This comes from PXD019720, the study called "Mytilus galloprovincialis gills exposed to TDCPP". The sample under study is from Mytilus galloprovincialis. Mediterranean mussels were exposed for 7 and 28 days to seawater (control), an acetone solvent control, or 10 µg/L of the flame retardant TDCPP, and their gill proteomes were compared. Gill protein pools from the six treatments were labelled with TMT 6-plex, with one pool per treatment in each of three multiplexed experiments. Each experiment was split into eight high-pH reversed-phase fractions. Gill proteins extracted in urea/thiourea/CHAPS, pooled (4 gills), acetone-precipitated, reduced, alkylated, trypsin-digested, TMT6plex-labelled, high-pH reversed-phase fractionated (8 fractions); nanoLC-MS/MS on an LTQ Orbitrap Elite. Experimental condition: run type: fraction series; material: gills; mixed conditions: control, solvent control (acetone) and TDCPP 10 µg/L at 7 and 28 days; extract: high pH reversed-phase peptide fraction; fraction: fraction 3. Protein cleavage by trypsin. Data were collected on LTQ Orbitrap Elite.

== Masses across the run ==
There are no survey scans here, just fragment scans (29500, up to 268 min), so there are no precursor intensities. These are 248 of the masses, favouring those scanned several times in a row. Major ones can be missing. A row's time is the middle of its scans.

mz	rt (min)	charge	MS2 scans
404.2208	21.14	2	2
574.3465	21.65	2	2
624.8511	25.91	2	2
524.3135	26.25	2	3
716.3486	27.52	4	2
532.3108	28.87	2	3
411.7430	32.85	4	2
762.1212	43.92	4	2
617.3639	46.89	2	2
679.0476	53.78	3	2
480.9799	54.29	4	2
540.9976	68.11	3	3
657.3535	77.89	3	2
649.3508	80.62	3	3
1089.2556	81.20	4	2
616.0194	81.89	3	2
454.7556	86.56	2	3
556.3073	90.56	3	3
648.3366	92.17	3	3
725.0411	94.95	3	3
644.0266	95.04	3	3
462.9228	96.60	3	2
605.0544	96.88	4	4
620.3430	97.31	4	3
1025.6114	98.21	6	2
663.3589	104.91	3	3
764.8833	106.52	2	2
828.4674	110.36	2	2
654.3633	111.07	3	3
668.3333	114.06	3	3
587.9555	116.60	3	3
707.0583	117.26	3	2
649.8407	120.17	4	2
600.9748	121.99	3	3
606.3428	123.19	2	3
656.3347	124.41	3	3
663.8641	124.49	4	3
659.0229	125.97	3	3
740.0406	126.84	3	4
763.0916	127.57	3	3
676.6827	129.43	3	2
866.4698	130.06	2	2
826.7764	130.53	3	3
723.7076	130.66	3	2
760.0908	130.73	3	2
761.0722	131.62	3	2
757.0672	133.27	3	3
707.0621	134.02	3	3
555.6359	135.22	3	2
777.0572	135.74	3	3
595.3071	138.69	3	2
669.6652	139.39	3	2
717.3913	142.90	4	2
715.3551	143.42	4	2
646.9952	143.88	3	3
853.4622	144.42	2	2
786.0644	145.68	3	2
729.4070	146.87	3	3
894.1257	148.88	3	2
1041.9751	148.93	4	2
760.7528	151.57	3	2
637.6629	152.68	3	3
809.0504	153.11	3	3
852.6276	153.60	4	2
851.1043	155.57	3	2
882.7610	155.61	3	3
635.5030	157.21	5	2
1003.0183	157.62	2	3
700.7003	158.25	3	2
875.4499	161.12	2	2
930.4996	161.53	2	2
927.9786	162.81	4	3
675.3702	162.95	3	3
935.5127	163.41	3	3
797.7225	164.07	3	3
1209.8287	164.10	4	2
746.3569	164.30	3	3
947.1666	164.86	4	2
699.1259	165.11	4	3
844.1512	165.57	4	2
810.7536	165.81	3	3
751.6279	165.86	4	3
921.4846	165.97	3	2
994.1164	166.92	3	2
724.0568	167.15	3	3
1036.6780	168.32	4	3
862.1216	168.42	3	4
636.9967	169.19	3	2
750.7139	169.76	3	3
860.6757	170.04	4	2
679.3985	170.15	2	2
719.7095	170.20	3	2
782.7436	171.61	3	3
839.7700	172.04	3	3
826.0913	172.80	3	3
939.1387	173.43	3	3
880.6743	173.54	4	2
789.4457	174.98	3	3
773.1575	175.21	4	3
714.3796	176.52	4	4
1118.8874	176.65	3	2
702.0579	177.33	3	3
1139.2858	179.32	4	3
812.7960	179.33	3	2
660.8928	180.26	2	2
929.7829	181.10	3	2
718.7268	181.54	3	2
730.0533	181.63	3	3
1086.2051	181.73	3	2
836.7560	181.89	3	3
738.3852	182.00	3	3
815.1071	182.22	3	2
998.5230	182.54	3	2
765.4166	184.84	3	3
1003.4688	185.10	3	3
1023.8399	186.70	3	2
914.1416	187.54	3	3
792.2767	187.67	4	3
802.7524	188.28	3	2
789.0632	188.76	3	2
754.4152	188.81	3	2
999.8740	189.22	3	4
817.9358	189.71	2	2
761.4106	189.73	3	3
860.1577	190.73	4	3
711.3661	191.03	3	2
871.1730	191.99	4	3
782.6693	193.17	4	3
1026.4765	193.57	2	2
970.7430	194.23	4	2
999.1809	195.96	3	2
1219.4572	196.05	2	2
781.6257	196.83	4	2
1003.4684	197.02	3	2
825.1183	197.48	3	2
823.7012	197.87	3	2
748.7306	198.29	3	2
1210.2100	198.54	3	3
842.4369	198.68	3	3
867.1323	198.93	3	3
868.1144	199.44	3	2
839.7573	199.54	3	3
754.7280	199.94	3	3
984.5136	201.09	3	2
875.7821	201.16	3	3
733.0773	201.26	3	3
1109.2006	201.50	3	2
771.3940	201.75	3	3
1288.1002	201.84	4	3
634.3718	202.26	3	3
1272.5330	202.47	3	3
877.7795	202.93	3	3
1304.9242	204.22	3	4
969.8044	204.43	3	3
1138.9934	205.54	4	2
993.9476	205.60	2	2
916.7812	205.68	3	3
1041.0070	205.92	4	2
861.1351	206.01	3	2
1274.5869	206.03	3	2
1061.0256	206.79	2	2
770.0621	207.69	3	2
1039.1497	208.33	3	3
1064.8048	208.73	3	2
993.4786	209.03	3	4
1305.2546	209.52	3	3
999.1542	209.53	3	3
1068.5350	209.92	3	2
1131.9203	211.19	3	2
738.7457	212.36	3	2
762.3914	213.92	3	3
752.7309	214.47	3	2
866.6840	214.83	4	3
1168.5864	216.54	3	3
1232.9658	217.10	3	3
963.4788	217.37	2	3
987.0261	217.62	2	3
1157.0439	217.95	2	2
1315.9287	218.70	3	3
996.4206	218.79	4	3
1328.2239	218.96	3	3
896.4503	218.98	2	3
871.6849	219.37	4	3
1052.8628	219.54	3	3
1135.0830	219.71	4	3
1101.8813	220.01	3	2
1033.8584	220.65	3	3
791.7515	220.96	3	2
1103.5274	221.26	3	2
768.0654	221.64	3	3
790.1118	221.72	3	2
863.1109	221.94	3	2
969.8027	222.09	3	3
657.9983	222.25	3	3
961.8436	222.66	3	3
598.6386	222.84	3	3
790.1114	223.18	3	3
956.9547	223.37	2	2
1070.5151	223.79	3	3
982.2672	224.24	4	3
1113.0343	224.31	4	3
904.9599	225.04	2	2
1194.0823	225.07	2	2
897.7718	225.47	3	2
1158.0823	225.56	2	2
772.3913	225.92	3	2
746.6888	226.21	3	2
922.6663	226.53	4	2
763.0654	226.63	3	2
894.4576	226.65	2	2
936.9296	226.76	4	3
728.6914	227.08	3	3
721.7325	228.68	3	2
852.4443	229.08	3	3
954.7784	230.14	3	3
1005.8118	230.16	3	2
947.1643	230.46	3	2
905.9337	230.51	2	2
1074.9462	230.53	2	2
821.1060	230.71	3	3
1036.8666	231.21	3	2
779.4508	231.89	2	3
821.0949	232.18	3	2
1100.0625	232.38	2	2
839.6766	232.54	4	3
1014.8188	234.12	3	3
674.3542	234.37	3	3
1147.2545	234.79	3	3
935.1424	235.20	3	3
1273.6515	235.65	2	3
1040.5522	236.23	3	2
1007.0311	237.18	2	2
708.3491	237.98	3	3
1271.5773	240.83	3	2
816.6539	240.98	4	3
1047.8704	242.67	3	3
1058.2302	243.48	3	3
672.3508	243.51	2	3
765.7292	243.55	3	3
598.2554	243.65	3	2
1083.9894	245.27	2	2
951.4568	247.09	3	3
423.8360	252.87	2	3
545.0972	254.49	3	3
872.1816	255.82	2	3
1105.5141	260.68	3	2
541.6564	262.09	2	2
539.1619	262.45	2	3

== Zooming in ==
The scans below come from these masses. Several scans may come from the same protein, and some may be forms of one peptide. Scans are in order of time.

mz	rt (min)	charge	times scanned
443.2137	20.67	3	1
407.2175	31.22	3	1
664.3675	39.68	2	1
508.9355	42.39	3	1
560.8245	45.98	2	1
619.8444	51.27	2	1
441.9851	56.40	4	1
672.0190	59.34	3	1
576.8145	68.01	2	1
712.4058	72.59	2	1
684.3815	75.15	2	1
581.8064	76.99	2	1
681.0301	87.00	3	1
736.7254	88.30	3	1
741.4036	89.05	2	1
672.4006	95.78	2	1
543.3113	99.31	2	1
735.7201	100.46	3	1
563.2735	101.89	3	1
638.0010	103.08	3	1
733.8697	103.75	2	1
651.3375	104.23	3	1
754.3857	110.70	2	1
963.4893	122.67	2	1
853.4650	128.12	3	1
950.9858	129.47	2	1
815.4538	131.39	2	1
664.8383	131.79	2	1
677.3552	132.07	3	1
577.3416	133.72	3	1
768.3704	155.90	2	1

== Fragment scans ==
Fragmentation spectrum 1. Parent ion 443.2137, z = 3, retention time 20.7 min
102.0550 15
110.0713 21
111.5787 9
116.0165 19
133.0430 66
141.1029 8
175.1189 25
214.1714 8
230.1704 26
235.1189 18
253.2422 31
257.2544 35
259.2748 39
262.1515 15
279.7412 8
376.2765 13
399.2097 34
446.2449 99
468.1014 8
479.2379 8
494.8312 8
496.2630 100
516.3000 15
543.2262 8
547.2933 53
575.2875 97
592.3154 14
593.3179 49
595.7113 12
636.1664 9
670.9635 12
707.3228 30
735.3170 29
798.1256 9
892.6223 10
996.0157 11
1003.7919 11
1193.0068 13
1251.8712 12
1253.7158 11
Best match: [TMT6plex]-TDEC[Carbamidomethyl]PPHSR (firm)
From: Fibrillin 1 (MGAL_10B036187, A0A8B6GUZ8)
Ions assigned:
m/z 175.1189: y1 +R
m/z 262.1515: y2 +S
m/z 399.2097: y3 +H
m/z 496.2630: y4 +P
m/z 593.3179: y5 +P
m/z 446.2449: b2 +[TMT6plex]-TD
m/z 575.2875: b3 +E
m/z 735.3170: b4 +C[Carbamidomethyl]
m/z 479.2379: y4-NH3
m/z 547.2933: a3
m/z 707.3228: a4
m/z 235.1189: internal-PH
m/z 102.0550: imm. E
m/z 110.0713: imm. H
m/z 133.0430: imm. C(cam)
m/z 230.1704: whole tag

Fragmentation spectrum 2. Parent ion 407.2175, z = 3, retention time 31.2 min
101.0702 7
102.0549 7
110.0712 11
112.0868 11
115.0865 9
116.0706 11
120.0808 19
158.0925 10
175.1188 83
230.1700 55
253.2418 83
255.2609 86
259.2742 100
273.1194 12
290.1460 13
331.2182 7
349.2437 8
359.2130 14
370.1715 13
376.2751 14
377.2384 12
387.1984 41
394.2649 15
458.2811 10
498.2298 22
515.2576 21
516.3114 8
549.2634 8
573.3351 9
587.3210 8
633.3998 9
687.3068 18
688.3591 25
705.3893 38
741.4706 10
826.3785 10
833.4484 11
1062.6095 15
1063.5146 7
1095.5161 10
Best match: [TMT6plex]-FRGDQPDR (firm)
From: Protein phosphatase 1 regulatory subunit 32 (MGAL_10B083336, A0A8B6DUH0)
Ions assigned:
m/z 175.1188: y1 +R
m/z 290.1460: y2 +D
m/z 387.1984: y3 +P
m/z 515.2576: y4 +Q
m/z 687.3068: y6 +GD
m/z 377.2384: b1 +[TMT6plex]-F
m/z 705.3893: b4 +RGD
m/z 833.4484: b5 +Q
m/z 158.0925: y1-NH3
m/z 273.1194: y2-NH3
m/z 370.1715: y3-NH3
m/z 498.2298: y4-NH3
m/z 826.3785: y7-NH3
m/z 516.3114: b2-NH3
m/z 573.3351: b3-NH3
m/z 688.3591: b4-NH3
m/z 349.2437: a1
m/z 101.0702: imm. Q
m/z 112.0868: imm. R-NH3
m/z 120.0808: imm. F
m/z 230.1700: whole tag

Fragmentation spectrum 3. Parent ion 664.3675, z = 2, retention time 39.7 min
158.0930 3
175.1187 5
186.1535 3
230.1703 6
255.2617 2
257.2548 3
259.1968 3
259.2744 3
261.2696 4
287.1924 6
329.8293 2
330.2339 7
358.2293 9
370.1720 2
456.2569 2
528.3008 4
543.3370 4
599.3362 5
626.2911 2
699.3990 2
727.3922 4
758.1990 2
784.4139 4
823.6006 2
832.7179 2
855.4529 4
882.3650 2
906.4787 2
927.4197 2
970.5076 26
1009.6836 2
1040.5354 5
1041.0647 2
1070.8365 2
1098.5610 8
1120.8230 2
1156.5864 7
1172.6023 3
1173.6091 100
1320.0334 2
Best match: no peptide assigned

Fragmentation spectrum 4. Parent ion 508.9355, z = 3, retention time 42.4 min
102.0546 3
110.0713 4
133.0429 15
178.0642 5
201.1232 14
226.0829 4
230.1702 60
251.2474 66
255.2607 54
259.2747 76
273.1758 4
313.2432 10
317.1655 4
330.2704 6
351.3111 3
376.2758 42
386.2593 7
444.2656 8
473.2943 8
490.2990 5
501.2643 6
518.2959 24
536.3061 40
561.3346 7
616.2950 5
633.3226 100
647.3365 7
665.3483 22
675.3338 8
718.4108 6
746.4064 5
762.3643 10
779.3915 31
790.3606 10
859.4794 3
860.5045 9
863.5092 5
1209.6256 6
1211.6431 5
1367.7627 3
Best match: C[Carbamidomethyl]K[TMT6plex]DINEC[Carbamidomethyl]K[TMT6plex] (firm)
From: Fibrillin 1 (MGAL_10B036187, A0A8B6GUZ8)
Ions assigned:
m/z 376.2758: y1 +K[TMT6plex]
m/z 536.3061: y2 +C[Carbamidomethyl]
m/z 665.3483: y3 +E
m/z 779.3915: y4 +N
m/z 518.2959: b2 +C[Carbamidomethyl]K[TMT6plex]
m/z 633.3226: b3 +D
m/z 317.1655: b3++
m/z 746.4064: b4 +I
m/z 647.3365: y3-H2O
m/z 762.3643: y4-NH3
m/z 501.2643: b2-NH3
m/z 616.2950: b3-NH3
m/z 133.0429: a1
m/z 490.2990: a2
m/z 718.4108: a4
m/z 473.2943: internal-K[TMT6plex]D
m/z 102.0546: imm. E
m/z 230.1702: whole tag

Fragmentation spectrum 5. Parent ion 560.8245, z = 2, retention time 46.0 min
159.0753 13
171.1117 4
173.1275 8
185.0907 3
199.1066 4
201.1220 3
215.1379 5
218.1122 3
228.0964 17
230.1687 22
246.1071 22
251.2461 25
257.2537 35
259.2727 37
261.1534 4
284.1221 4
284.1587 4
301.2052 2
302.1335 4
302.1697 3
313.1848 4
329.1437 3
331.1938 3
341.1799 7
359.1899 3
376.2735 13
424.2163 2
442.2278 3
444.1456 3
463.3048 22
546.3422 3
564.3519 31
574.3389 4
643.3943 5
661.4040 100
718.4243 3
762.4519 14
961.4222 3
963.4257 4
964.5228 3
Best match: TGSLTPTSK[TMT6plex] (firm)
From: Integrin beta (MGAL_10B081460, A0A8B6DS00)
Ions assigned:
m/z 376.2735: y1 +K[TMT6plex]
m/z 463.3048: y2 +S
m/z 564.3519: y3 +T
m/z 661.4040: y4 +P
m/z 762.4519: y5 +T
m/z 159.0753: b2 +TG
m/z 246.1071: b3 +S
m/z 359.1899: b4 +L
m/z 546.3422: y3-H2O
m/z 643.3943: y4-H2O
m/z 228.0964: b3-H2O
m/z 341.1799: b4-H2O
m/z 442.2278: b5-H2O
m/z 218.1122: a3
m/z 331.1938: a4
m/z 171.1117: internal-TP-CO
m/z 173.1275: internal-SL-CO
m/z 199.1066: internal-TP
m/z 201.1220: internal-SL
m/z 215.1379: internal-LT
m/z 284.1587: internal-SLT-H2O
m/z 302.1697: internal-SLT
m/z 230.1687: whole tag

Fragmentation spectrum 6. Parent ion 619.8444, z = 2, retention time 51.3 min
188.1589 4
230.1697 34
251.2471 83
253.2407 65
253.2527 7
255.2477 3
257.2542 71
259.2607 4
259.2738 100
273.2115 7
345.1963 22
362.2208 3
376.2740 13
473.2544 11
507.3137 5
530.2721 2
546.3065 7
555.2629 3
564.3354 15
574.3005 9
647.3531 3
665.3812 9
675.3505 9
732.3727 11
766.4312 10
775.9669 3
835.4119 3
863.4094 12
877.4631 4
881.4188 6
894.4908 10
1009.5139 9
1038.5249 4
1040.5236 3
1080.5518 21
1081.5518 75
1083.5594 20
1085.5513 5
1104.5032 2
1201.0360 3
Best match: [TMT6plex]-DQTTGMK[TMT6plex] (firm)
From: Fibrillin 1 (MGAL_10B036187, A0A8B6GUZ8)
Ions assigned:
m/z 376.2740: y1 +K[TMT6plex]
m/z 507.3137: y2 +M
m/z 564.3354: y3 +G
m/z 665.3812: y4 +T
m/z 766.4312: y5 +T
m/z 894.4908: y6 +Q
m/z 345.1963: b1 +[TMT6plex]-D
m/z 473.2544: b2 +Q
m/z 574.3005: b3 +T
m/z 675.3505: b4 +T
m/z 732.3727: b5 +G
m/z 863.4094: b6 +M
m/z 877.4631: y6-NH3
m/z 546.3065: a3
m/z 647.3531: a4
m/z 835.4119: a6
m/z 230.1697: whole tag

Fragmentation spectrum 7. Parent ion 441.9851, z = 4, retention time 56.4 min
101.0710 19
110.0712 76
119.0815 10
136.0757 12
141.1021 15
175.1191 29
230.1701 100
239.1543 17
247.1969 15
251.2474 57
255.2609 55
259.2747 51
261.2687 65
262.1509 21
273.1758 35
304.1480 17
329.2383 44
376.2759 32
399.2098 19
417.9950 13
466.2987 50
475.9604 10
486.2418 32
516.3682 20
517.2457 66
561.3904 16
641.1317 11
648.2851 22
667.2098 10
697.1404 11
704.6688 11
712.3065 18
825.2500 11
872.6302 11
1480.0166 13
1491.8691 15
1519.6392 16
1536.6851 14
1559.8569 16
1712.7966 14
Best match: [TMT6plex]-VHIDTQLNESHSR (firm)
From: Myosin XV (MGAL_10B027698, A0A8B6FW72)
Ions assigned:
m/z 175.1191: y1 +R
m/z 262.1509: y2 +S
m/z 399.2098: y3 +H
m/z 486.2418: y4 +S
m/z 329.2383: b1 +[TMT6plex]-V
m/z 466.2987: b2 +H
m/z 712.3065: y6-NH3
m/z 101.0710: imm. Q
m/z 110.0712: imm. H
m/z 230.1701: whole tag

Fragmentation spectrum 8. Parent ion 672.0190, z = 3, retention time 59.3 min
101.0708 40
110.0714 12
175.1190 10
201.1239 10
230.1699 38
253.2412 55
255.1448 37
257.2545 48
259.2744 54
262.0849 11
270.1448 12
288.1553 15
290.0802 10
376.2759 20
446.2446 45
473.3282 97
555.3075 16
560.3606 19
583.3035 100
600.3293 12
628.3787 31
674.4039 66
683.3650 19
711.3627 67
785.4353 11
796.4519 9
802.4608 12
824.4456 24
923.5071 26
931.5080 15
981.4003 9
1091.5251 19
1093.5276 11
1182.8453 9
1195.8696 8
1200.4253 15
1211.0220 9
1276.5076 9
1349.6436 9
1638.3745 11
Best match: [TMT6plex]-TDHQIVC[Carbamidomethyl]EQGGSPK[TMT6plex] (firm)
From: Calponin-homology (CH) domain-containing protein (MGAL_10B049291, A0A8B6DES3)
Ions assigned:
m/z 376.2759: y1 +K[TMT6plex]
m/z 473.3282: y2 +P
m/z 560.3606: y3 +S
m/z 674.4039: y5 +GG
m/z 802.4608: y6 +Q
m/z 931.5080: y7 +E
m/z 1091.5251: y8 +C[Carbamidomethyl]
m/z 446.2446: b2 +[TMT6plex]-TD
m/z 583.3035: b3 +H
m/z 711.3627: b4 +Q
m/z 824.4456: b5 +I
m/z 923.5071: b6 +V
m/z 785.4353: y6-NH3
m/z 555.3075: a3
m/z 683.3650: a4
m/z 796.4519: a5
m/z 262.0849: internal-C[Carbamidomethyl]E-CO
m/z 290.0802: internal-C[Carbamidomethyl]E
m/z 101.0708: imm. Q
m/z 110.0714: imm. H
m/z 230.1699: whole tag

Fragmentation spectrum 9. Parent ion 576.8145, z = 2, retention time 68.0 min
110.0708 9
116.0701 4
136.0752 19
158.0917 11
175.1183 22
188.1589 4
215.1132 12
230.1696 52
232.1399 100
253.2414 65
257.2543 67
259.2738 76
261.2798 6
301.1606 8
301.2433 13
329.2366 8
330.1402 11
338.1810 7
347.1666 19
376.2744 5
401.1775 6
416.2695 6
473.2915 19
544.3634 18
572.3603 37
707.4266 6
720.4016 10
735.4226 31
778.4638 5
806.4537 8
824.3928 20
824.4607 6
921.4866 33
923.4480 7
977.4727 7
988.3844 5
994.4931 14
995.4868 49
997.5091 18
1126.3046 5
Best match: [TMT6plex]-VSGVYAN[Deamidated]GR (firm)
From: Fibrillin 1 (MGAL_10B036187, A0A8B6GUZ8)
Ions assigned:
m/z 175.1183: y1 +R
m/z 232.1399: y2 +G
m/z 347.1666: y3 +N[Deamidated]
m/z 824.3928: y8
m/z 329.2366: b1 +[TMT6plex]-V
m/z 416.2695: b2 +S
m/z 473.2915: b3 +G
m/z 572.3603: b4 +V
m/z 735.4226: b5 +Y
m/z 806.4537: b6 +A
m/z 921.4866: b7 +N[Deamidated]
m/z 158.0917: y1-NH3
m/z 215.1132: y2-NH3
m/z 330.1402: y3-NH3
m/z 401.1775: y4-NH3
m/z 301.2433: a1
m/z 544.3634: a4
m/z 707.4266: a5
m/z 778.4638: a6
m/z 136.0752: imm. Y
m/z 230.1696: whole tag

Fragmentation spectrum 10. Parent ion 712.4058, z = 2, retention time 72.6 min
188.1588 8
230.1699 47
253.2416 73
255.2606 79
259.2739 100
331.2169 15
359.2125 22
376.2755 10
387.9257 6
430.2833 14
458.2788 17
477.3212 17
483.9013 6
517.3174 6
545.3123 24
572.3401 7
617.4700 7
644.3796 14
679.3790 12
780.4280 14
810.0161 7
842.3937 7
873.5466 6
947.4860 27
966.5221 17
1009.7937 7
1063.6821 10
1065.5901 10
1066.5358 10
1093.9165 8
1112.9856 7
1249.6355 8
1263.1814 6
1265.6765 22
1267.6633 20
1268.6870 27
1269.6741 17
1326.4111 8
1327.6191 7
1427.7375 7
Best match: [TMT6plex]-EVSVTSN[Deamidated]TK[TMT6plex] (firm)
From: Malate dehydrogenase, cytoplasmic (MGAL_10B021662, A0A8B6C578)
Ions assigned:
m/z 376.2755: y1 +K[TMT6plex]
m/z 477.3212: y2 +T
m/z 679.3790: y4 +SN[Deamidated]
m/z 780.4280: y5 +T
m/z 966.5221: y7 +SV
m/z 1065.5901: y8 +V
m/z 359.2125: b1 +[TMT6plex]-E
m/z 458.2788: b2 +V
m/z 545.3123: b3 +S
m/z 644.3796: b4 +V
m/z 947.4860: b7 +TSN[Deamidated]
m/z 331.2169: a1
m/z 430.2833: a2
m/z 517.3174: a3
m/z 230.1699: whole tag

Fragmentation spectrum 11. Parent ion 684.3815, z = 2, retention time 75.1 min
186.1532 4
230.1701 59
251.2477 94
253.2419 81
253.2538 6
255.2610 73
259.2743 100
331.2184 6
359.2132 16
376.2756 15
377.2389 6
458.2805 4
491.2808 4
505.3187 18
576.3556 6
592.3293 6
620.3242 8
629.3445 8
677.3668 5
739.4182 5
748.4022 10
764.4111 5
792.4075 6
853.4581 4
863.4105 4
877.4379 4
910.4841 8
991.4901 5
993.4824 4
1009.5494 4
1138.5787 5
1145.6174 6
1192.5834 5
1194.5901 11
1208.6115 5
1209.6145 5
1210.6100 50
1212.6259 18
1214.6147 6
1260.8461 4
Best match: [TMT6plex]-EVGNYAEK[TMT6plex] (good)
From: Uncharacterized protein (MGAL_10B063162, A0A8B6H3J0)
Ions assigned:
m/z 376.2756: y1 +K[TMT6plex]
m/z 505.3187: y2 +E
m/z 576.3556: y3 +A
m/z 739.4182: y4 +Y
m/z 853.4581: y5 +N
m/z 910.4841: y6 +G
m/z 1009.5494: y7 +V
m/z 359.2132: b1 +[TMT6plex]-E
m/z 458.2805: b2 +V
m/z 629.3445: b4 +GN
m/z 792.4075: b5 +Y
m/z 331.2184: a1
m/z 764.4111: a5
m/z 230.1701: whole tag
Apparently also in the isolation window: [TMT6plex]-FNEAGDEK[TMT6plex]/2 at m/z 684.36, with b2 491.2808, b3 620.3242, y4 677.3668, y5 748.4022, b6 863.4105, y7 991.4901

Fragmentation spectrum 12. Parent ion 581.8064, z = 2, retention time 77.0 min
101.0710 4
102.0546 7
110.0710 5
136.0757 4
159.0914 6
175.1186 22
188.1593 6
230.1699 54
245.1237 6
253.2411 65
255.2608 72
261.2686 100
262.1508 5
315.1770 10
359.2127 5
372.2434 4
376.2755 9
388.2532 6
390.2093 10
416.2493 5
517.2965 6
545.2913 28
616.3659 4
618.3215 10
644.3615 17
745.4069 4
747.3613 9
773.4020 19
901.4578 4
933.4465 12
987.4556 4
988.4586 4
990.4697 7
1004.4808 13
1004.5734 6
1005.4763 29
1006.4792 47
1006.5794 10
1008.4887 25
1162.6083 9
Best match: [TMT6plex]-WEVEQSR (firm)
From: Drebrin-like protein (MGAL_10B017490, A0A8B6H197)
Ions assigned:
m/z 175.1186: y1 +R
m/z 262.1508: y2 +S
m/z 390.2093: y3 +Q
m/z 618.3215: y5 +VE
m/z 747.3613: y6 +E
m/z 416.2493: b1 +[TMT6plex]-W
m/z 545.2913: b2 +E
m/z 644.3615: b3 +V
m/z 773.4020: b4 +E
m/z 901.4578: b5 +Q
m/z 245.1237: y2-NH3
m/z 388.2532: a1
m/z 517.2965: a2
m/z 616.3659: a3
m/z 745.4069: a4
m/z 1162.6083: p
m/z 101.0710: imm. Q
m/z 102.0546: imm. E
m/z 159.0914: imm. W
m/z 230.1699: whole tag

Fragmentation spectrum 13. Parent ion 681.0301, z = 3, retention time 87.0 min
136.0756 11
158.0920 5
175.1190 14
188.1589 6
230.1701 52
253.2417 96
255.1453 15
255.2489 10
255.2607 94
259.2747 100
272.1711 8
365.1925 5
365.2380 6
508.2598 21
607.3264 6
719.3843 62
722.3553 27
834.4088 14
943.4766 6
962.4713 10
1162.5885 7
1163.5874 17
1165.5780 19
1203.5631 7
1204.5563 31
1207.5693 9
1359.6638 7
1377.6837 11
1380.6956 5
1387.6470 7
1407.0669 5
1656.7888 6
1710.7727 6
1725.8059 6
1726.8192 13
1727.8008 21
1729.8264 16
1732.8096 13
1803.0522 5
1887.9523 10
Best match: [TMT6plex]-YDVDK[TMT6plex]QDGYVQPR (firm)
From: Ropporin-1-like protein (MGAL_10B036629, A0A8B6FG53)
Ions assigned:
m/z 175.1190: y1 +R
m/z 272.1711: y2 +P
m/z 719.3843: y6
m/z 834.4088: y7 +D
m/z 962.4713: y8 +Q
m/z 508.2598: b2 +[TMT6plex]-YD
m/z 607.3264: b3 +V
m/z 722.3553: b4 +D
m/z 158.0920: y1-NH3
m/z 255.1453: y2-NH3
m/z 365.2380: a1
m/z 136.0756: imm. Y
m/z 230.1701: whole tag

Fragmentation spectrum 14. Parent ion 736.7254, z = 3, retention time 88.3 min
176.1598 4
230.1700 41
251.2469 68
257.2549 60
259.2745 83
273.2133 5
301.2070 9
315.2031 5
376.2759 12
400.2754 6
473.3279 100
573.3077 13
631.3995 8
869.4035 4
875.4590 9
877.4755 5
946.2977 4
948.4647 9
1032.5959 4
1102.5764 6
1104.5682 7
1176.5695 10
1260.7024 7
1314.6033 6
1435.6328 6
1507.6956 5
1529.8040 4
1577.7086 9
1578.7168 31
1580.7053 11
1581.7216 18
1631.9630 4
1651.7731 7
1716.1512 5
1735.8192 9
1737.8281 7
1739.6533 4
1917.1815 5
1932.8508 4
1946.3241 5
Best match: [TMT6plex]-AVC[Carbamidomethyl]K[TMT6plex]DIDEC[Carbamidomethyl]ADPK[TMT6plex] (firm)
From: Fibrillin 1 (MGAL_10B036187, A0A8B6GUZ8)
Ions assigned:
m/z 376.2759: y1 +K[TMT6plex]
m/z 473.3279: y2 +P
m/z 948.4647: y6
m/z 1176.5695: y8 +ID
m/z 301.2070: b1 +[TMT6plex]-A
m/z 400.2754: b2 +V
m/z 1032.5959: b5 +C[Carbamidomethyl]K[TMT6plex]D
m/z 1260.7024: b7 +ID
m/z 273.2133: a1
m/z 230.1700: whole tag

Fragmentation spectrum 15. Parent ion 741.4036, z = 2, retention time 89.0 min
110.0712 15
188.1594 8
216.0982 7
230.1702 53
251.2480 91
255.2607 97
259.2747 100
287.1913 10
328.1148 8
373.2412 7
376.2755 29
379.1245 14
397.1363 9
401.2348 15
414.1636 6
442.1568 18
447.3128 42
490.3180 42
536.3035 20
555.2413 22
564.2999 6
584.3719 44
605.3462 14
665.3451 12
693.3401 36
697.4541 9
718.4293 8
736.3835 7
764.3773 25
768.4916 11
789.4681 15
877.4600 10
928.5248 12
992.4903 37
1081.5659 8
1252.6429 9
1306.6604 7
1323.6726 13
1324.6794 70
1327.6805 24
Best match: [TMT6plex]-GNYEALDGGK[TMT6plex] (firm)
From: Uncharacterized protein (MGAL_10B042154, A0A8B6FP06)
Ions assigned:
m/z 376.2755: y1 +K[TMT6plex]
m/z 490.3180: y3 +GG
m/z 605.3462: y4 +D
m/z 718.4293: y5 +L
m/z 789.4681: y6 +A
m/z 1081.5659: y8 +YE
m/z 287.1913: b1 +[TMT6plex]-G
m/z 401.2348: b2 +N
m/z 564.2999: b3 +Y
m/z 693.3401: b4 +E
m/z 764.3773: b5 +A
m/z 877.4600: b6 +L
m/z 992.4903: b7 +D
m/z 373.2412: a2
m/z 536.3035: a3
m/z 665.3451: a4
m/z 736.3835: a5
m/z 230.1702: whole tag

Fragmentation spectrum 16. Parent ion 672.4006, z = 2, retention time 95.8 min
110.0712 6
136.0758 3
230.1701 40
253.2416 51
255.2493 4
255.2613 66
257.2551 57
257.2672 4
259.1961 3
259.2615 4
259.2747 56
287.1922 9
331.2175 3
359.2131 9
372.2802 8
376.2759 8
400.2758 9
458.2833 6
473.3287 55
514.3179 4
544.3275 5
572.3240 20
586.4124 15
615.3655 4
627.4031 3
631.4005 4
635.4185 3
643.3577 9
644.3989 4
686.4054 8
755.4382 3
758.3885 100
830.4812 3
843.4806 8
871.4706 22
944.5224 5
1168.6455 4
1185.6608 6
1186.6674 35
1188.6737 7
Best match: [TMT6plex]-GINEDIPK[TMT6plex] (firm)
From: MICOS complex subunit MIC13 (AM593_01520, A0A409V7G5)
Ions assigned:
m/z 376.2759: y1 +K[TMT6plex]
m/z 473.3287: y2 +P
m/z 586.4124: y3 +I
m/z 830.4812: y5 +ED
m/z 944.5224: y6 +N
m/z 287.1922: b1 +[TMT6plex]-G
m/z 400.2758: b2 +I
m/z 514.3179: b3 +N
m/z 643.3577: b4 +E
m/z 758.3885: b5 +D
m/z 871.4706: b6 +I
m/z 259.1961: a1
m/z 372.2802: a2
m/z 615.3655: a4
m/z 843.4806: a6
m/z 230.1701: whole tag

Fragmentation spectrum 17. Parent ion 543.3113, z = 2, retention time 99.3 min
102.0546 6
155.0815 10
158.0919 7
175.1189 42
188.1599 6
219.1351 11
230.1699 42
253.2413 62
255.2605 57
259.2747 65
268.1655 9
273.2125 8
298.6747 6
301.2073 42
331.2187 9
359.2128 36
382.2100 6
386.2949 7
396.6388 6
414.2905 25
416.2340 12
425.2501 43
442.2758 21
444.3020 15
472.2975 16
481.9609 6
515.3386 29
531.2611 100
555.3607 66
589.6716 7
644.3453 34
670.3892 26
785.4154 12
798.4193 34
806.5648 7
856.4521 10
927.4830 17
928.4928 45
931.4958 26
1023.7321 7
Best match: [TMT6plex]-ADDIPGLR (firm)
From: Protein phosphatase 1 regulatory subunit 32 (MGAL_10B083336, A0A8B6DUH0)
Ions assigned:
m/z 175.1189: y1 +R
m/z 442.2758: y4 +PGL
m/z 555.3607: y5 +I
m/z 670.3892: y6 +D
m/z 785.4154: y7 +D
m/z 301.2073: b1 +[TMT6plex]-A
m/z 416.2340: b2 +D
m/z 531.2611: b3 +D
m/z 644.3453: b4 +I
m/z 798.4193: b6 +PG
m/z 158.0919: y1-NH3
m/z 425.2501: y4-NH3
m/z 273.2125: a1
m/z 155.0815: internal-PG
m/z 268.1655: internal-IPG
m/z 230.1699: whole tag

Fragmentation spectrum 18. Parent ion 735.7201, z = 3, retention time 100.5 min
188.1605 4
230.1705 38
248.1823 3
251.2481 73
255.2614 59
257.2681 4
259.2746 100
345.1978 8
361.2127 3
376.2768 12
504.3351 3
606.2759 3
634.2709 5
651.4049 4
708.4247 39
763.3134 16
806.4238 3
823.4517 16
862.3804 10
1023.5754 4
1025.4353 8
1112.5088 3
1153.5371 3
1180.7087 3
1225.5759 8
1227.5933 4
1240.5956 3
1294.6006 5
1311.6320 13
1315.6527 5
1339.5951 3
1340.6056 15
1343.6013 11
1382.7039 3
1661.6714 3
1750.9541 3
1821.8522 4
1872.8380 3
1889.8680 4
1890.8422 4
Best match: [TMT6plex]-DC[Carbamidomethyl]EEVYK[TMT6plex]N[Deamidated]GFQK[TMT6plex] (firm)
From: Fibrillin 1 (MGAL_10B036187, A0A8B6GUZ8)
Ions assigned:
m/z 376.2768: y1 +K[TMT6plex]
m/z 504.3351: y2 +Q
m/z 651.4049: y3 +F
m/z 708.4247: y4 +G
m/z 823.4517: y5 +N[Deamidated]
m/z 1180.7087: y6 +K[TMT6plex]
m/z 345.1978: b1 +[TMT6plex]-D
m/z 634.2709: b3 +C[Carbamidomethyl]E
m/z 763.3134: b4 +E
m/z 862.3804: b5 +V
m/z 1382.7039: b7 +YK[TMT6plex]
m/z 806.4238: y5-NH3
m/z 606.2759: a3
m/z 230.1705: whole tag

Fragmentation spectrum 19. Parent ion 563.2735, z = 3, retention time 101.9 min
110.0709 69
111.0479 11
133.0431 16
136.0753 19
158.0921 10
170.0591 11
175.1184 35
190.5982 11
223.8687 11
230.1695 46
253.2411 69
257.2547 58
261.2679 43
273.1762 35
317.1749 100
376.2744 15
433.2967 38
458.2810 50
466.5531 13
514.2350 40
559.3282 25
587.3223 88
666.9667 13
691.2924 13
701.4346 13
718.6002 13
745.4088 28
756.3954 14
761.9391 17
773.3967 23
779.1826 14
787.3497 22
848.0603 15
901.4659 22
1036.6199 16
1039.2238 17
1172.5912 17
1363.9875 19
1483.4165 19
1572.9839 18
Best match: [TMT6plex]-LDEWQC[Carbamidomethyl]IHSDR (firm)
From: Myosin XV (MGAL_10B027698, A0A8B6FW72)
Ions assigned:
m/z 175.1184: y1 +R
m/z 514.2350: y4 +HSD
m/z 787.3497: y6 +C[Carbamidomethyl]I
m/z 458.2810: b2 +[TMT6plex]-LD
m/z 587.3223: b3 +E
m/z 773.3967: b4 +W
m/z 901.4659: b5 +Q
m/z 158.0921: y1-NH3
m/z 559.3282: a3
m/z 745.4088: a4
m/z 110.0709: imm. H
m/z 133.0431: imm. C(cam)
m/z 230.1695: whole tag

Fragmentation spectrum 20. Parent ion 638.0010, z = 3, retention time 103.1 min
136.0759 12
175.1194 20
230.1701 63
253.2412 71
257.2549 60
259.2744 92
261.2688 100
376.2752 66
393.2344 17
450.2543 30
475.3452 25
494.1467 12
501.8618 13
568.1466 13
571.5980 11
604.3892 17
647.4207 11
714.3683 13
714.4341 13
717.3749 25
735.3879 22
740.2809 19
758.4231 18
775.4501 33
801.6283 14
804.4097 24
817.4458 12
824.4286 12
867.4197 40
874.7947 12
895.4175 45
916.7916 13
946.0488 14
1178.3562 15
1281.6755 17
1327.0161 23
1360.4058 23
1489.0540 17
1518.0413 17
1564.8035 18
Best match: [TMT6plex]-YGPSTC[Carbamidomethyl]LEGNEVK[TMT6plex] (firm)
From: Amine oxidase domain-containing protein (MGAL_10B084711, A0A8B6G0H6)
Ions assigned:
m/z 376.2752: y1 +K[TMT6plex]
m/z 475.3452: y2 +V
m/z 604.3892: y3 +E
m/z 775.4501: y5 +GN
m/z 393.2344: b1 +[TMT6plex]-Y
m/z 450.2543: b2 +G
m/z 735.3879: b5 +PST
m/z 895.4175: b6 +C[Carbamidomethyl]
m/z 758.4231: y5-NH3
m/z 717.3749: b5-H2O
m/z 867.4197: a6
m/z 136.0759: imm. Y
m/z 230.1701: whole tag

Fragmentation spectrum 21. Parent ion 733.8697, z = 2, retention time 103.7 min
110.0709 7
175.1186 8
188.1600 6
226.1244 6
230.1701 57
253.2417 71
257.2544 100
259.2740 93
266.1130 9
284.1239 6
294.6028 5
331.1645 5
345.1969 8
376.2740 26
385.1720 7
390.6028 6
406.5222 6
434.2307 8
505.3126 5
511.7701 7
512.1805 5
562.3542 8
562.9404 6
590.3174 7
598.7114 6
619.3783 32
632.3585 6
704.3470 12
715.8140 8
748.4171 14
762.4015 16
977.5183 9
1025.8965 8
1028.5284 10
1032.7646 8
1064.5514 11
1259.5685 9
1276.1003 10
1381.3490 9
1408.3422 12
Best match: [Acetyl]-ASTTSGTAEGWK[TMT6plex] (firm)
From: Receptor expression-enhancing protein (MGAL_10B019678, A0A8B6C295)
Ions assigned:
m/z 376.2740: y1 +K[TMT6plex]
m/z 562.3542: y2 +W
m/z 619.3783: y3 +G
m/z 748.4171: y4 +E
m/z 977.5183: y7 +GTA
m/z 1064.5514: y8 +S
m/z 284.1239: b3-H2O
m/z 385.1720: b4-H2O
m/z 230.1701: whole tag

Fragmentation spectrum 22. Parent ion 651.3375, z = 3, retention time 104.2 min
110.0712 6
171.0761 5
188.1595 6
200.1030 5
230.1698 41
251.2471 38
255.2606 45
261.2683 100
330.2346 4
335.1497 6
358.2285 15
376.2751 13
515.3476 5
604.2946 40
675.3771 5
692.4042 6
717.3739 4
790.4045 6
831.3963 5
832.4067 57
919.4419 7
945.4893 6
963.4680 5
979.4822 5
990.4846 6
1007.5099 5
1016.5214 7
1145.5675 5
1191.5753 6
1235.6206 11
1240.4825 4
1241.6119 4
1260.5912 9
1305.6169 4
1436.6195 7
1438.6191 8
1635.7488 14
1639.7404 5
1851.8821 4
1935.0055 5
Best match: [TMT6plex]-QMDIDLAEDC[Carbamidomethyl]RK[TMT6plex] (firm)
From: Amine oxidase domain-containing protein (MGAL_10B084711, A0A8B6G0H6)
Ions assigned:
m/z 376.2751: y1 +K[TMT6plex]
m/z 692.4042: y3 +C[Carbamidomethyl]R
m/z 1007.5099: y6 +AED
m/z 1235.6206: y8 +DL
m/z 358.2285: b1 +[TMT6plex]-Q
m/z 604.2946: b3 +MD
m/z 717.3739: b4 +I
m/z 832.4067: b5 +D
m/z 945.4893: b6 +L
m/z 1016.5214: b7 +A
m/z 1145.5675: b8 +E
m/z 1260.5912: b9 +D
m/z 515.3476: y2-NH3
m/z 675.3771: y3-NH3
m/z 790.4045: y4-NH3
m/z 919.4419: y5-NH3
m/z 990.4846: y6-NH3
m/z 330.2346: a1
m/z 230.1698: whole tag

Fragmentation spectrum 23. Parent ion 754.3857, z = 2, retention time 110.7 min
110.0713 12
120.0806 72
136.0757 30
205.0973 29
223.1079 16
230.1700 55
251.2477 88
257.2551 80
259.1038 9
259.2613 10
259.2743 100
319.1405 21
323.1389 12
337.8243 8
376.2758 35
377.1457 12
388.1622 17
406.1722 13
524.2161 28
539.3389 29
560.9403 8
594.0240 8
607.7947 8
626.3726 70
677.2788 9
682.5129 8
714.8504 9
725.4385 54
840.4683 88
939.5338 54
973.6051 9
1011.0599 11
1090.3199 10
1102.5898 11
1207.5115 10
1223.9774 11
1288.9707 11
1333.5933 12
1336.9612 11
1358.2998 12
Best match: FGNSYVDVSYK[TMT6plex] (firm)
From: Fibrillin 1 (MGAL_10B036187, A0A8B6GUZ8)
Ions assigned:
m/z 376.2758: y1 +K[TMT6plex]
m/z 539.3389: y2 +Y
m/z 626.3726: y3 +S
m/z 725.4385: y4 +V
m/z 840.4683: y5 +D
m/z 939.5338: y6 +V
m/z 1102.5898: y7 +Y
m/z 205.0973: b2 +FG
m/z 319.1405: b3 +N
m/z 406.1722: b4 +S
m/z 388.1622: b4-H2O
m/z 259.1038: internal-GNS
m/z 120.0806: imm. F
m/z 136.0757: imm. Y
m/z 230.1700: whole tag

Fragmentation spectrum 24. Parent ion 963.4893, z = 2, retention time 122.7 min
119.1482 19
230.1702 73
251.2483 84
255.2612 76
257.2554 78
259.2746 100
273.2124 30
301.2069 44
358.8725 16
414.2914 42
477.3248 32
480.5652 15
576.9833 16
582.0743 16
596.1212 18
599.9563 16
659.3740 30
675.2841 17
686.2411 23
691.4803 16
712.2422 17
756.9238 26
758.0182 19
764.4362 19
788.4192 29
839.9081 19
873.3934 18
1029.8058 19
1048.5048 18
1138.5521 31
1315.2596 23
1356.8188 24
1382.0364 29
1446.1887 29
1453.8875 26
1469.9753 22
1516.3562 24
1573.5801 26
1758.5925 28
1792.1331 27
Best match: [TMT6plex]-AIMNEMENTADTK[TMT6plex] (firm)
From: ATP synthase subunit gamma (MGAL_10B036546, A0A8B6GU32)
Ions assigned:
m/z 477.3248: y2 +TK[TMT6plex]
m/z 764.4362: y5 +TAD
m/z 1138.5521: y8 +MEN
m/z 301.2069: b1 +[TMT6plex]-A
m/z 414.2914: b2 +I
m/z 659.3740: b4 +MN
m/z 788.4192: b5 +E
m/z 1048.5048: b7 +ME
m/z 273.2124: a1
m/z 230.1702: whole tag

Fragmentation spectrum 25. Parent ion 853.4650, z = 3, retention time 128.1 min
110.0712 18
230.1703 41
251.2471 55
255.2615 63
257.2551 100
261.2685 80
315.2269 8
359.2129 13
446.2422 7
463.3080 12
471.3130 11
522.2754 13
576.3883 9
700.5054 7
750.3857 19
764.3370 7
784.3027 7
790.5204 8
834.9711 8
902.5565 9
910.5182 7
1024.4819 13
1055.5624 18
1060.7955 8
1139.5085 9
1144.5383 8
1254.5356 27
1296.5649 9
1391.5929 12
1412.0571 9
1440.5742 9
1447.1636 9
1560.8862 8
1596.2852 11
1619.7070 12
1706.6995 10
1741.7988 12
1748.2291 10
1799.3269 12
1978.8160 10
Best match: [TMT6plex]-EYLDSTDENDK[TMT6plex]TILSK[TMT6plex] (good)
From: GDP-fucose protein O-fucosyltransferase 2 (MGAL_10B073902, A0A8B6CG18)
Ions assigned:
m/z 463.3080: y2 +SK[TMT6plex]
m/z 576.3883: y3 +L
m/z 790.5204: y5 +TI
m/z 359.2129: b1 +[TMT6plex]-E
m/z 522.2754: b2 +Y
m/z 750.3857: b4 +LD
m/z 1296.5649: b9
m/z 230.1703: whole tag
Apparently also in the isolation window: [TMT6plex]-LQQNQVDIHDDFIQSC[Carbamidomethyl]VDR/3 at m/z 853.75, with b2 471.3130, y6 764.3370, y8 1024.4819, b7 1055.5624, y9 1139.5085, y10 1254.5356, y11 1391.5929, y13 1619.7070

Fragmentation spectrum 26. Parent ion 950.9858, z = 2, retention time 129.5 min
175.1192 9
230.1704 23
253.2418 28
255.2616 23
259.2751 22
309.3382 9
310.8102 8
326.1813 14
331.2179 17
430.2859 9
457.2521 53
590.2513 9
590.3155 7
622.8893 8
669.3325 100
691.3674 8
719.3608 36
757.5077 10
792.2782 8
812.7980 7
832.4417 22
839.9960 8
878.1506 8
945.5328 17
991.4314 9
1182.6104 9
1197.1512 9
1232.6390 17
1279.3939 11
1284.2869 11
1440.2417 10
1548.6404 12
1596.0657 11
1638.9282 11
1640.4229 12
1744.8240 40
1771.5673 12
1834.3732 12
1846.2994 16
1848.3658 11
Best match: [TMT6plex]-TVC[Carbamidomethyl]EILTADPDGGPAR (firm)
From: Ropporin-1-like protein (MGAL_10B036629, A0A8B6FG53)
Ions assigned:
m/z 175.1192: y1 +R
m/z 457.2521: y5
m/z 669.3325: y7 +PD
m/z 1182.6104: y12
m/z 331.2179: b1 +[TMT6plex]-T
m/z 430.2859: b2 +V
m/z 590.3155: b3 +C[Carbamidomethyl]
m/z 719.3608: b4 +E
m/z 832.4417: b5 +I
m/z 945.5328: b6 +L
m/z 1232.6390: b9 +TAD
m/z 326.1813: y3-NH3
m/z 691.3674: a4
m/z 230.1704: whole tag

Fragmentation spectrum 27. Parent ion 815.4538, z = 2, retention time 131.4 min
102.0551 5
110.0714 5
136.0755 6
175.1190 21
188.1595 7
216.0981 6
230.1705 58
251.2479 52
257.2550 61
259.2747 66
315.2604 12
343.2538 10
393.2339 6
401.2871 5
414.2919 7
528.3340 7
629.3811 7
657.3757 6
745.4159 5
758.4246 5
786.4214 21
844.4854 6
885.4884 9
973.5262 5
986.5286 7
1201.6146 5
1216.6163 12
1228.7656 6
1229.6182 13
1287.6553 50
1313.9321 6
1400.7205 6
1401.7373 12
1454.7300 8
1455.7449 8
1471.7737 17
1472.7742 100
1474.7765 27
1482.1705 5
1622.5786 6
Best match: [TMT6plex]-IANEEVTNELLR (firm)
From: TOM1-like protein 2 (MGAL_10B092367A, A0A8B6GRI0)
Ions assigned:
m/z 175.1190: y1 +R
m/z 401.2871: y3 +LL
m/z 745.4159: y6 +TNE
m/z 844.4854: y7 +V
m/z 973.5262: y8 +E
m/z 1216.6163: y10 +NE
m/z 1287.6553: y11 +A
m/z 343.2538: b1 +[TMT6plex]-I
m/z 414.2919: b2 +A
m/z 528.3340: b3 +N
m/z 657.3757: b4 +E
m/z 786.4214: b5 +E
m/z 885.4884: b6 +V
m/z 986.5286: b7 +T
m/z 1229.6182: b9 +NE
m/z 315.2604: a1
m/z 629.3811: a4
m/z 758.4246: a5
m/z 102.0551: imm. E
m/z 230.1705: whole tag

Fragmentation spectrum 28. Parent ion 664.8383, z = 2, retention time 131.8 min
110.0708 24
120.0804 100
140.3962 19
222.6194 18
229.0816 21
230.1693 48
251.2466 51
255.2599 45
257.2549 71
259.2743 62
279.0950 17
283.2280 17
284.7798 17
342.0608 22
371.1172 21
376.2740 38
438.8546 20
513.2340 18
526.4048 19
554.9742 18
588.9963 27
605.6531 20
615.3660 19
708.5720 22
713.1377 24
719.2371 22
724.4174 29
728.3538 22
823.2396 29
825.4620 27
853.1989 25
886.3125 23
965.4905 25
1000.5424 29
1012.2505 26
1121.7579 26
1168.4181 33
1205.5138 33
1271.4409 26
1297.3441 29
Best match: [Acetyl]-GEFQTSFNK[TMT6plex] (fair)
From: Uncharacterized protein (MGAL_10B081993, A0A8B6DHH2), if the peptide is right
Ions assigned:
m/z 376.2740: y1 +K[TMT6plex]
m/z 724.4174: y4 +SFN
m/z 825.4620: y5 +T
m/z 229.0816: b2 +[Acetyl]-GE
m/z 120.0804: imm. F
m/z 230.1693: whole tag

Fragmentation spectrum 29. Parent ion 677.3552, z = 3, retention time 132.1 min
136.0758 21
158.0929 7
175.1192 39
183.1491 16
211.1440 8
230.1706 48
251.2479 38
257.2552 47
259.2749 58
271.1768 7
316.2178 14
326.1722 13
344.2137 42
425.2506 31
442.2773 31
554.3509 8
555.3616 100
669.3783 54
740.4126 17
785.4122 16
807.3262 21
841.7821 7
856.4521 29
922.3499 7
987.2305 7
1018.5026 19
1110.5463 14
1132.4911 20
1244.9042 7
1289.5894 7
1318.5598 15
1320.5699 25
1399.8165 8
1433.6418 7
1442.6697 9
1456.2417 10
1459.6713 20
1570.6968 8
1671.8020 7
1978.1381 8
Compared with scan 17, this peptide measures about 944.44 Da heavier. Recurring here: that scan's y1, y4, y5 and y7.
Best match: [TMT6plex]-NPIDAYDRADDIPGLR (firm)
From: Protein phosphatase 1 regulatory subunit 32 (MGAL_10B083336, A0A8B6DUH0)
Ions assigned:
m/z 175.1192: y1 +R
m/z 442.2773: y4 +PGL
m/z 555.3616: y5 +I
m/z 785.4122: y7 +DD
m/z 856.4521: y8 +A
m/z 344.2137: b1 +[TMT6plex]-N
m/z 554.3509: b3 +PI
m/z 669.3783: b4 +D
m/z 740.4126: b5 +A
m/z 1018.5026: b7 +YD
m/z 158.0929: y1-NH3
m/z 271.1768: y2-NH3
m/z 425.2506: y4-NH3
m/z 1110.5463: y10-NH3
m/z 1459.6713: y13-NH3
m/z 316.2178: a1
m/z 183.1491: internal-PI-CO
m/z 211.1440: internal-PI
m/z 326.1722: internal-PID
m/z 136.0758: imm. Y
m/z 230.1706: whole tag

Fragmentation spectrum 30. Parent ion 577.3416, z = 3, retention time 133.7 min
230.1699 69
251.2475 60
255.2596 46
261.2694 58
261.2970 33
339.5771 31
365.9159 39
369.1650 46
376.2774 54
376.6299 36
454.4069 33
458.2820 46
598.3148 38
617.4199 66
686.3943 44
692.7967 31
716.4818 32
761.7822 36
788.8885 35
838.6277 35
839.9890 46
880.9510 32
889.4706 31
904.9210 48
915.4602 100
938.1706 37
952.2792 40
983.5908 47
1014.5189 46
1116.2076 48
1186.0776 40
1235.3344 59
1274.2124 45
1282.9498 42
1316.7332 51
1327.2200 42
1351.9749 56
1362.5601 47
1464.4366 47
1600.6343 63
Best match: [TMT6plex]-DLVENDVVLQK[TMT6plex] (firm)
From: long-chain-fatty-acid--CoA ligase (MGAL_10B048638, A0A8B6BSQ7)
Ions assigned:
m/z 376.2774: y1 +K[TMT6plex]
m/z 617.4199: y3 +LQ
m/z 716.4818: y4 +V
m/z 458.2820: b2 +[TMT6plex]-DL
m/z 686.3943: b4 +VE
m/z 915.4602: b6 +ND
m/z 1014.5189: b7 +V
m/z 230.1699: whole tag

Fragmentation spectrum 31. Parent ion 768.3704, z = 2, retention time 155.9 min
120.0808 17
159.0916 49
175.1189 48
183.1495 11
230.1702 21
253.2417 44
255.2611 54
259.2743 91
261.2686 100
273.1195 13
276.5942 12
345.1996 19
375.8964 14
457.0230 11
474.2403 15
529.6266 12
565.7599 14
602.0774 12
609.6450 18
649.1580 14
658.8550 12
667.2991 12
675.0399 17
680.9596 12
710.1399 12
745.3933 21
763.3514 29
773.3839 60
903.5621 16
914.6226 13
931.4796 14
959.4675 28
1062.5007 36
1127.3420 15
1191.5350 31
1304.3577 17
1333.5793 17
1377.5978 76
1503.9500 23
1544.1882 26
Best match: [TMT6plex]-DELGEWWTDR (firm)
From: Amine oxidase domain-containing protein (MGAL_10B084711, A0A8B6G0H6)
Ions assigned:
m/z 175.1189: y1 +R
m/z 763.3514: y5
m/z 1062.5007: y8 +LGE
m/z 1191.5350: y9 +E
m/z 345.1996: b1 +[TMT6plex]-D
m/z 474.2403: b2 +E
m/z 773.3839: b5 +LGE
m/z 959.4675: b6 +W
m/z 273.1195: y2-NH3
m/z 745.3933: a5
m/z 159.0916: imm. W
m/z 230.1702: whole tag

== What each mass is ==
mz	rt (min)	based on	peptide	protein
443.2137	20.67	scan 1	[TMT6plex]-TDEC[Carbamidomethyl]PPHSR	Fibrillin 1 (A0A8B6GUZ8)
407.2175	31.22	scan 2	[TMT6plex]-FRGDQPDR	Protein phosphatase 1 regulatory subunit 32 (A0A8B6DUH0)
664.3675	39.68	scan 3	unknown	-
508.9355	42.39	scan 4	C[Carbamidomethyl]K[TMT6plex]DINEC[Carbamidomethyl]K[TMT6plex]	Fibrillin 1 (A0A8B6GUZ8)
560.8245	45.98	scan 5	TGSLTPTSK[TMT6plex]	Integrin beta (A0A8B6DS00)
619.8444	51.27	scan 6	[TMT6plex]-DQTTGMK[TMT6plex]	Fibrillin 1 (A0A8B6GUZ8)
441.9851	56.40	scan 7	[TMT6plex]-VHIDTQLNESHSR	Myosin XV (A0A8B6FW72)
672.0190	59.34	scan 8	[TMT6plex]-TDHQIVC[Carbamidomethyl]EQGGSPK[TMT6plex]	Calponin-homology (CH) domain-containing protein (A0A8B6DES3)
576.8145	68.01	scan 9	[TMT6plex]-VSGVYAN[Deamidated]GR	Fibrillin 1 (A0A8B6GUZ8)
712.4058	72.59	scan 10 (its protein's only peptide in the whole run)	[TMT6plex]-EVSVTSN[Deamidated]TK[TMT6plex]	Malate dehydrogenase, cytoplasmic (A0A8B6C578) (rests on one peptide)
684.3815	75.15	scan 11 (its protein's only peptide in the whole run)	[TMT6plex]-EVGNYAEK[TMT6plex]	Uncharacterized protein (A0A8B6H3J0) (rests on one peptide)
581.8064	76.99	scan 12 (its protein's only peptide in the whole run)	[TMT6plex]-WEVEQSR	Drebrin-like protein (A0A8B6H197) (rests on one peptide)
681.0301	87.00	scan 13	[TMT6plex]-YDVDK[TMT6plex]QDGYVQPR	Ropporin-1-like protein (A0A8B6FG53)
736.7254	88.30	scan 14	[TMT6plex]-AVC[Carbamidomethyl]K[TMT6plex]DIDEC[Carbamidomethyl]ADPK[TMT6plex]	Fibrillin 1 (A0A8B6GUZ8)
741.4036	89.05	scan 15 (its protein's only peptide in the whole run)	[TMT6plex]-GNYEALDGGK[TMT6plex]	Uncharacterized protein (A0A8B6FP06) (rests on one peptide)
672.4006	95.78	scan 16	[TMT6plex]-GINEDIPK[TMT6plex]	MICOS complex subunit MIC13 (A0A409V7G5)
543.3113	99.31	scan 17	[TMT6plex]-ADDIPGLR	Protein phosphatase 1 regulatory subunit 32 (A0A8B6DUH0)
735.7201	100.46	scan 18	[TMT6plex]-DC[Carbamidomethyl]EEVYK[TMT6plex]N[Deamidated]GFQK[TMT6plex]	Fibrillin 1 (A0A8B6GUZ8)
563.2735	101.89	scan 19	[TMT6plex]-LDEWQC[Carbamidomethyl]IHSDR	Myosin XV (A0A8B6FW72)
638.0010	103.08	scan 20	[TMT6plex]-YGPSTC[Carbamidomethyl]LEGNEVK[TMT6plex]	Amine oxidase domain-containing protein (A0A8B6G0H6)
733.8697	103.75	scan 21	[Acetyl]-ASTTSGTAEGWK[TMT6plex]	Receptor expression-enhancing protein (A0A8B6C295)
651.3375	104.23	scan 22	[TMT6plex]-QMDIDLAEDC[Carbamidomethyl]RK[TMT6plex]	Amine oxidase domain-containing protein (A0A8B6G0H6)
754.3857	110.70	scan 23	FGNSYVDVSYK[TMT6plex]	Fibrillin 1 (A0A8B6GUZ8)
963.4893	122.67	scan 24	[TMT6plex]-AIMNEMENTADTK[TMT6plex]	ATP synthase subunit gamma (A0A8B6GU32)
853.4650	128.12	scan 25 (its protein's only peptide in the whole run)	[TMT6plex]-EYLDSTDENDK[TMT6plex]TILSK[TMT6plex]	GDP-fucose protein O-fucosyltransferase 2 (A0A8B6CG18) (rests on one peptide)
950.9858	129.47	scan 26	[TMT6plex]-TVC[Carbamidomethyl]EILTADPDGGPAR	Ropporin-1-like protein (A0A8B6FG53)
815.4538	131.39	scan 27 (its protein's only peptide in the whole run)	[TMT6plex]-IANEEVTNELLR	TOM1-like protein 2 (A0A8B6GRI0) (rests on one peptide)
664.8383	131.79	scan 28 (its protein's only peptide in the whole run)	[Acetyl]-GEFQTSFNK[TMT6plex] (uncertain)	Uncharacterized protein (A0A8B6DHH2), if the peptide is right (rests on one peptide)
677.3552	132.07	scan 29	[TMT6plex]-NPIDAYDRADDIPGLR	Protein phosphatase 1 regulatory subunit 32 (A0A8B6DUH0)
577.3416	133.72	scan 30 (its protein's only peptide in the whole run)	[TMT6plex]-DLVENDVVLQK[TMT6plex]	long-chain-fatty-acid--CoA ligase (A0A8B6BSQ7) (rests on one peptide)
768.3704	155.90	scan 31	[TMT6plex]-DELGEWWTDR	Amine oxidase domain-containing protein (A0A8B6G0H6)

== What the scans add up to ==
- Scans 1, 4, 6, 9, 14, 18 and 23: 7 peptides of Fibrillin 1 (MGAL_10B036187, A0A8B6GUZ8). These scans cover residues 158-169, 391-399, 449-461, 666-676, 957-965, 988-995 and 1347-1353 of its 1369 residues.
- Scans 2, 17 and 29: 3 peptides of Protein phosphatase 1 regulatory subunit 32 (MGAL_10B083336, A0A8B6DUH0). These scans cover residues 171-178 and 282-297 of its 458 residues.
- Scans 7 and 19: 2 peptides of Myosin XV (MGAL_10B027698, A0A8B6FW72). These scans cover residues 181-191 and 923-935 of its 1543 residues.
- Scans 13 and 26: 2 peptides of Ropporin-1-like protein (MGAL_10B036629, A0A8B6FG53). These scans cover residues 149-164 and 198-210 of its 223 residues.
- Scans 20, 22 and 31: 3 peptides of Amine oxidase domain-containing protein (MGAL_10B084711, A0A8B6G0H6). These scans cover residues 76-88, 311-320 and 401-412 of its 584 residues.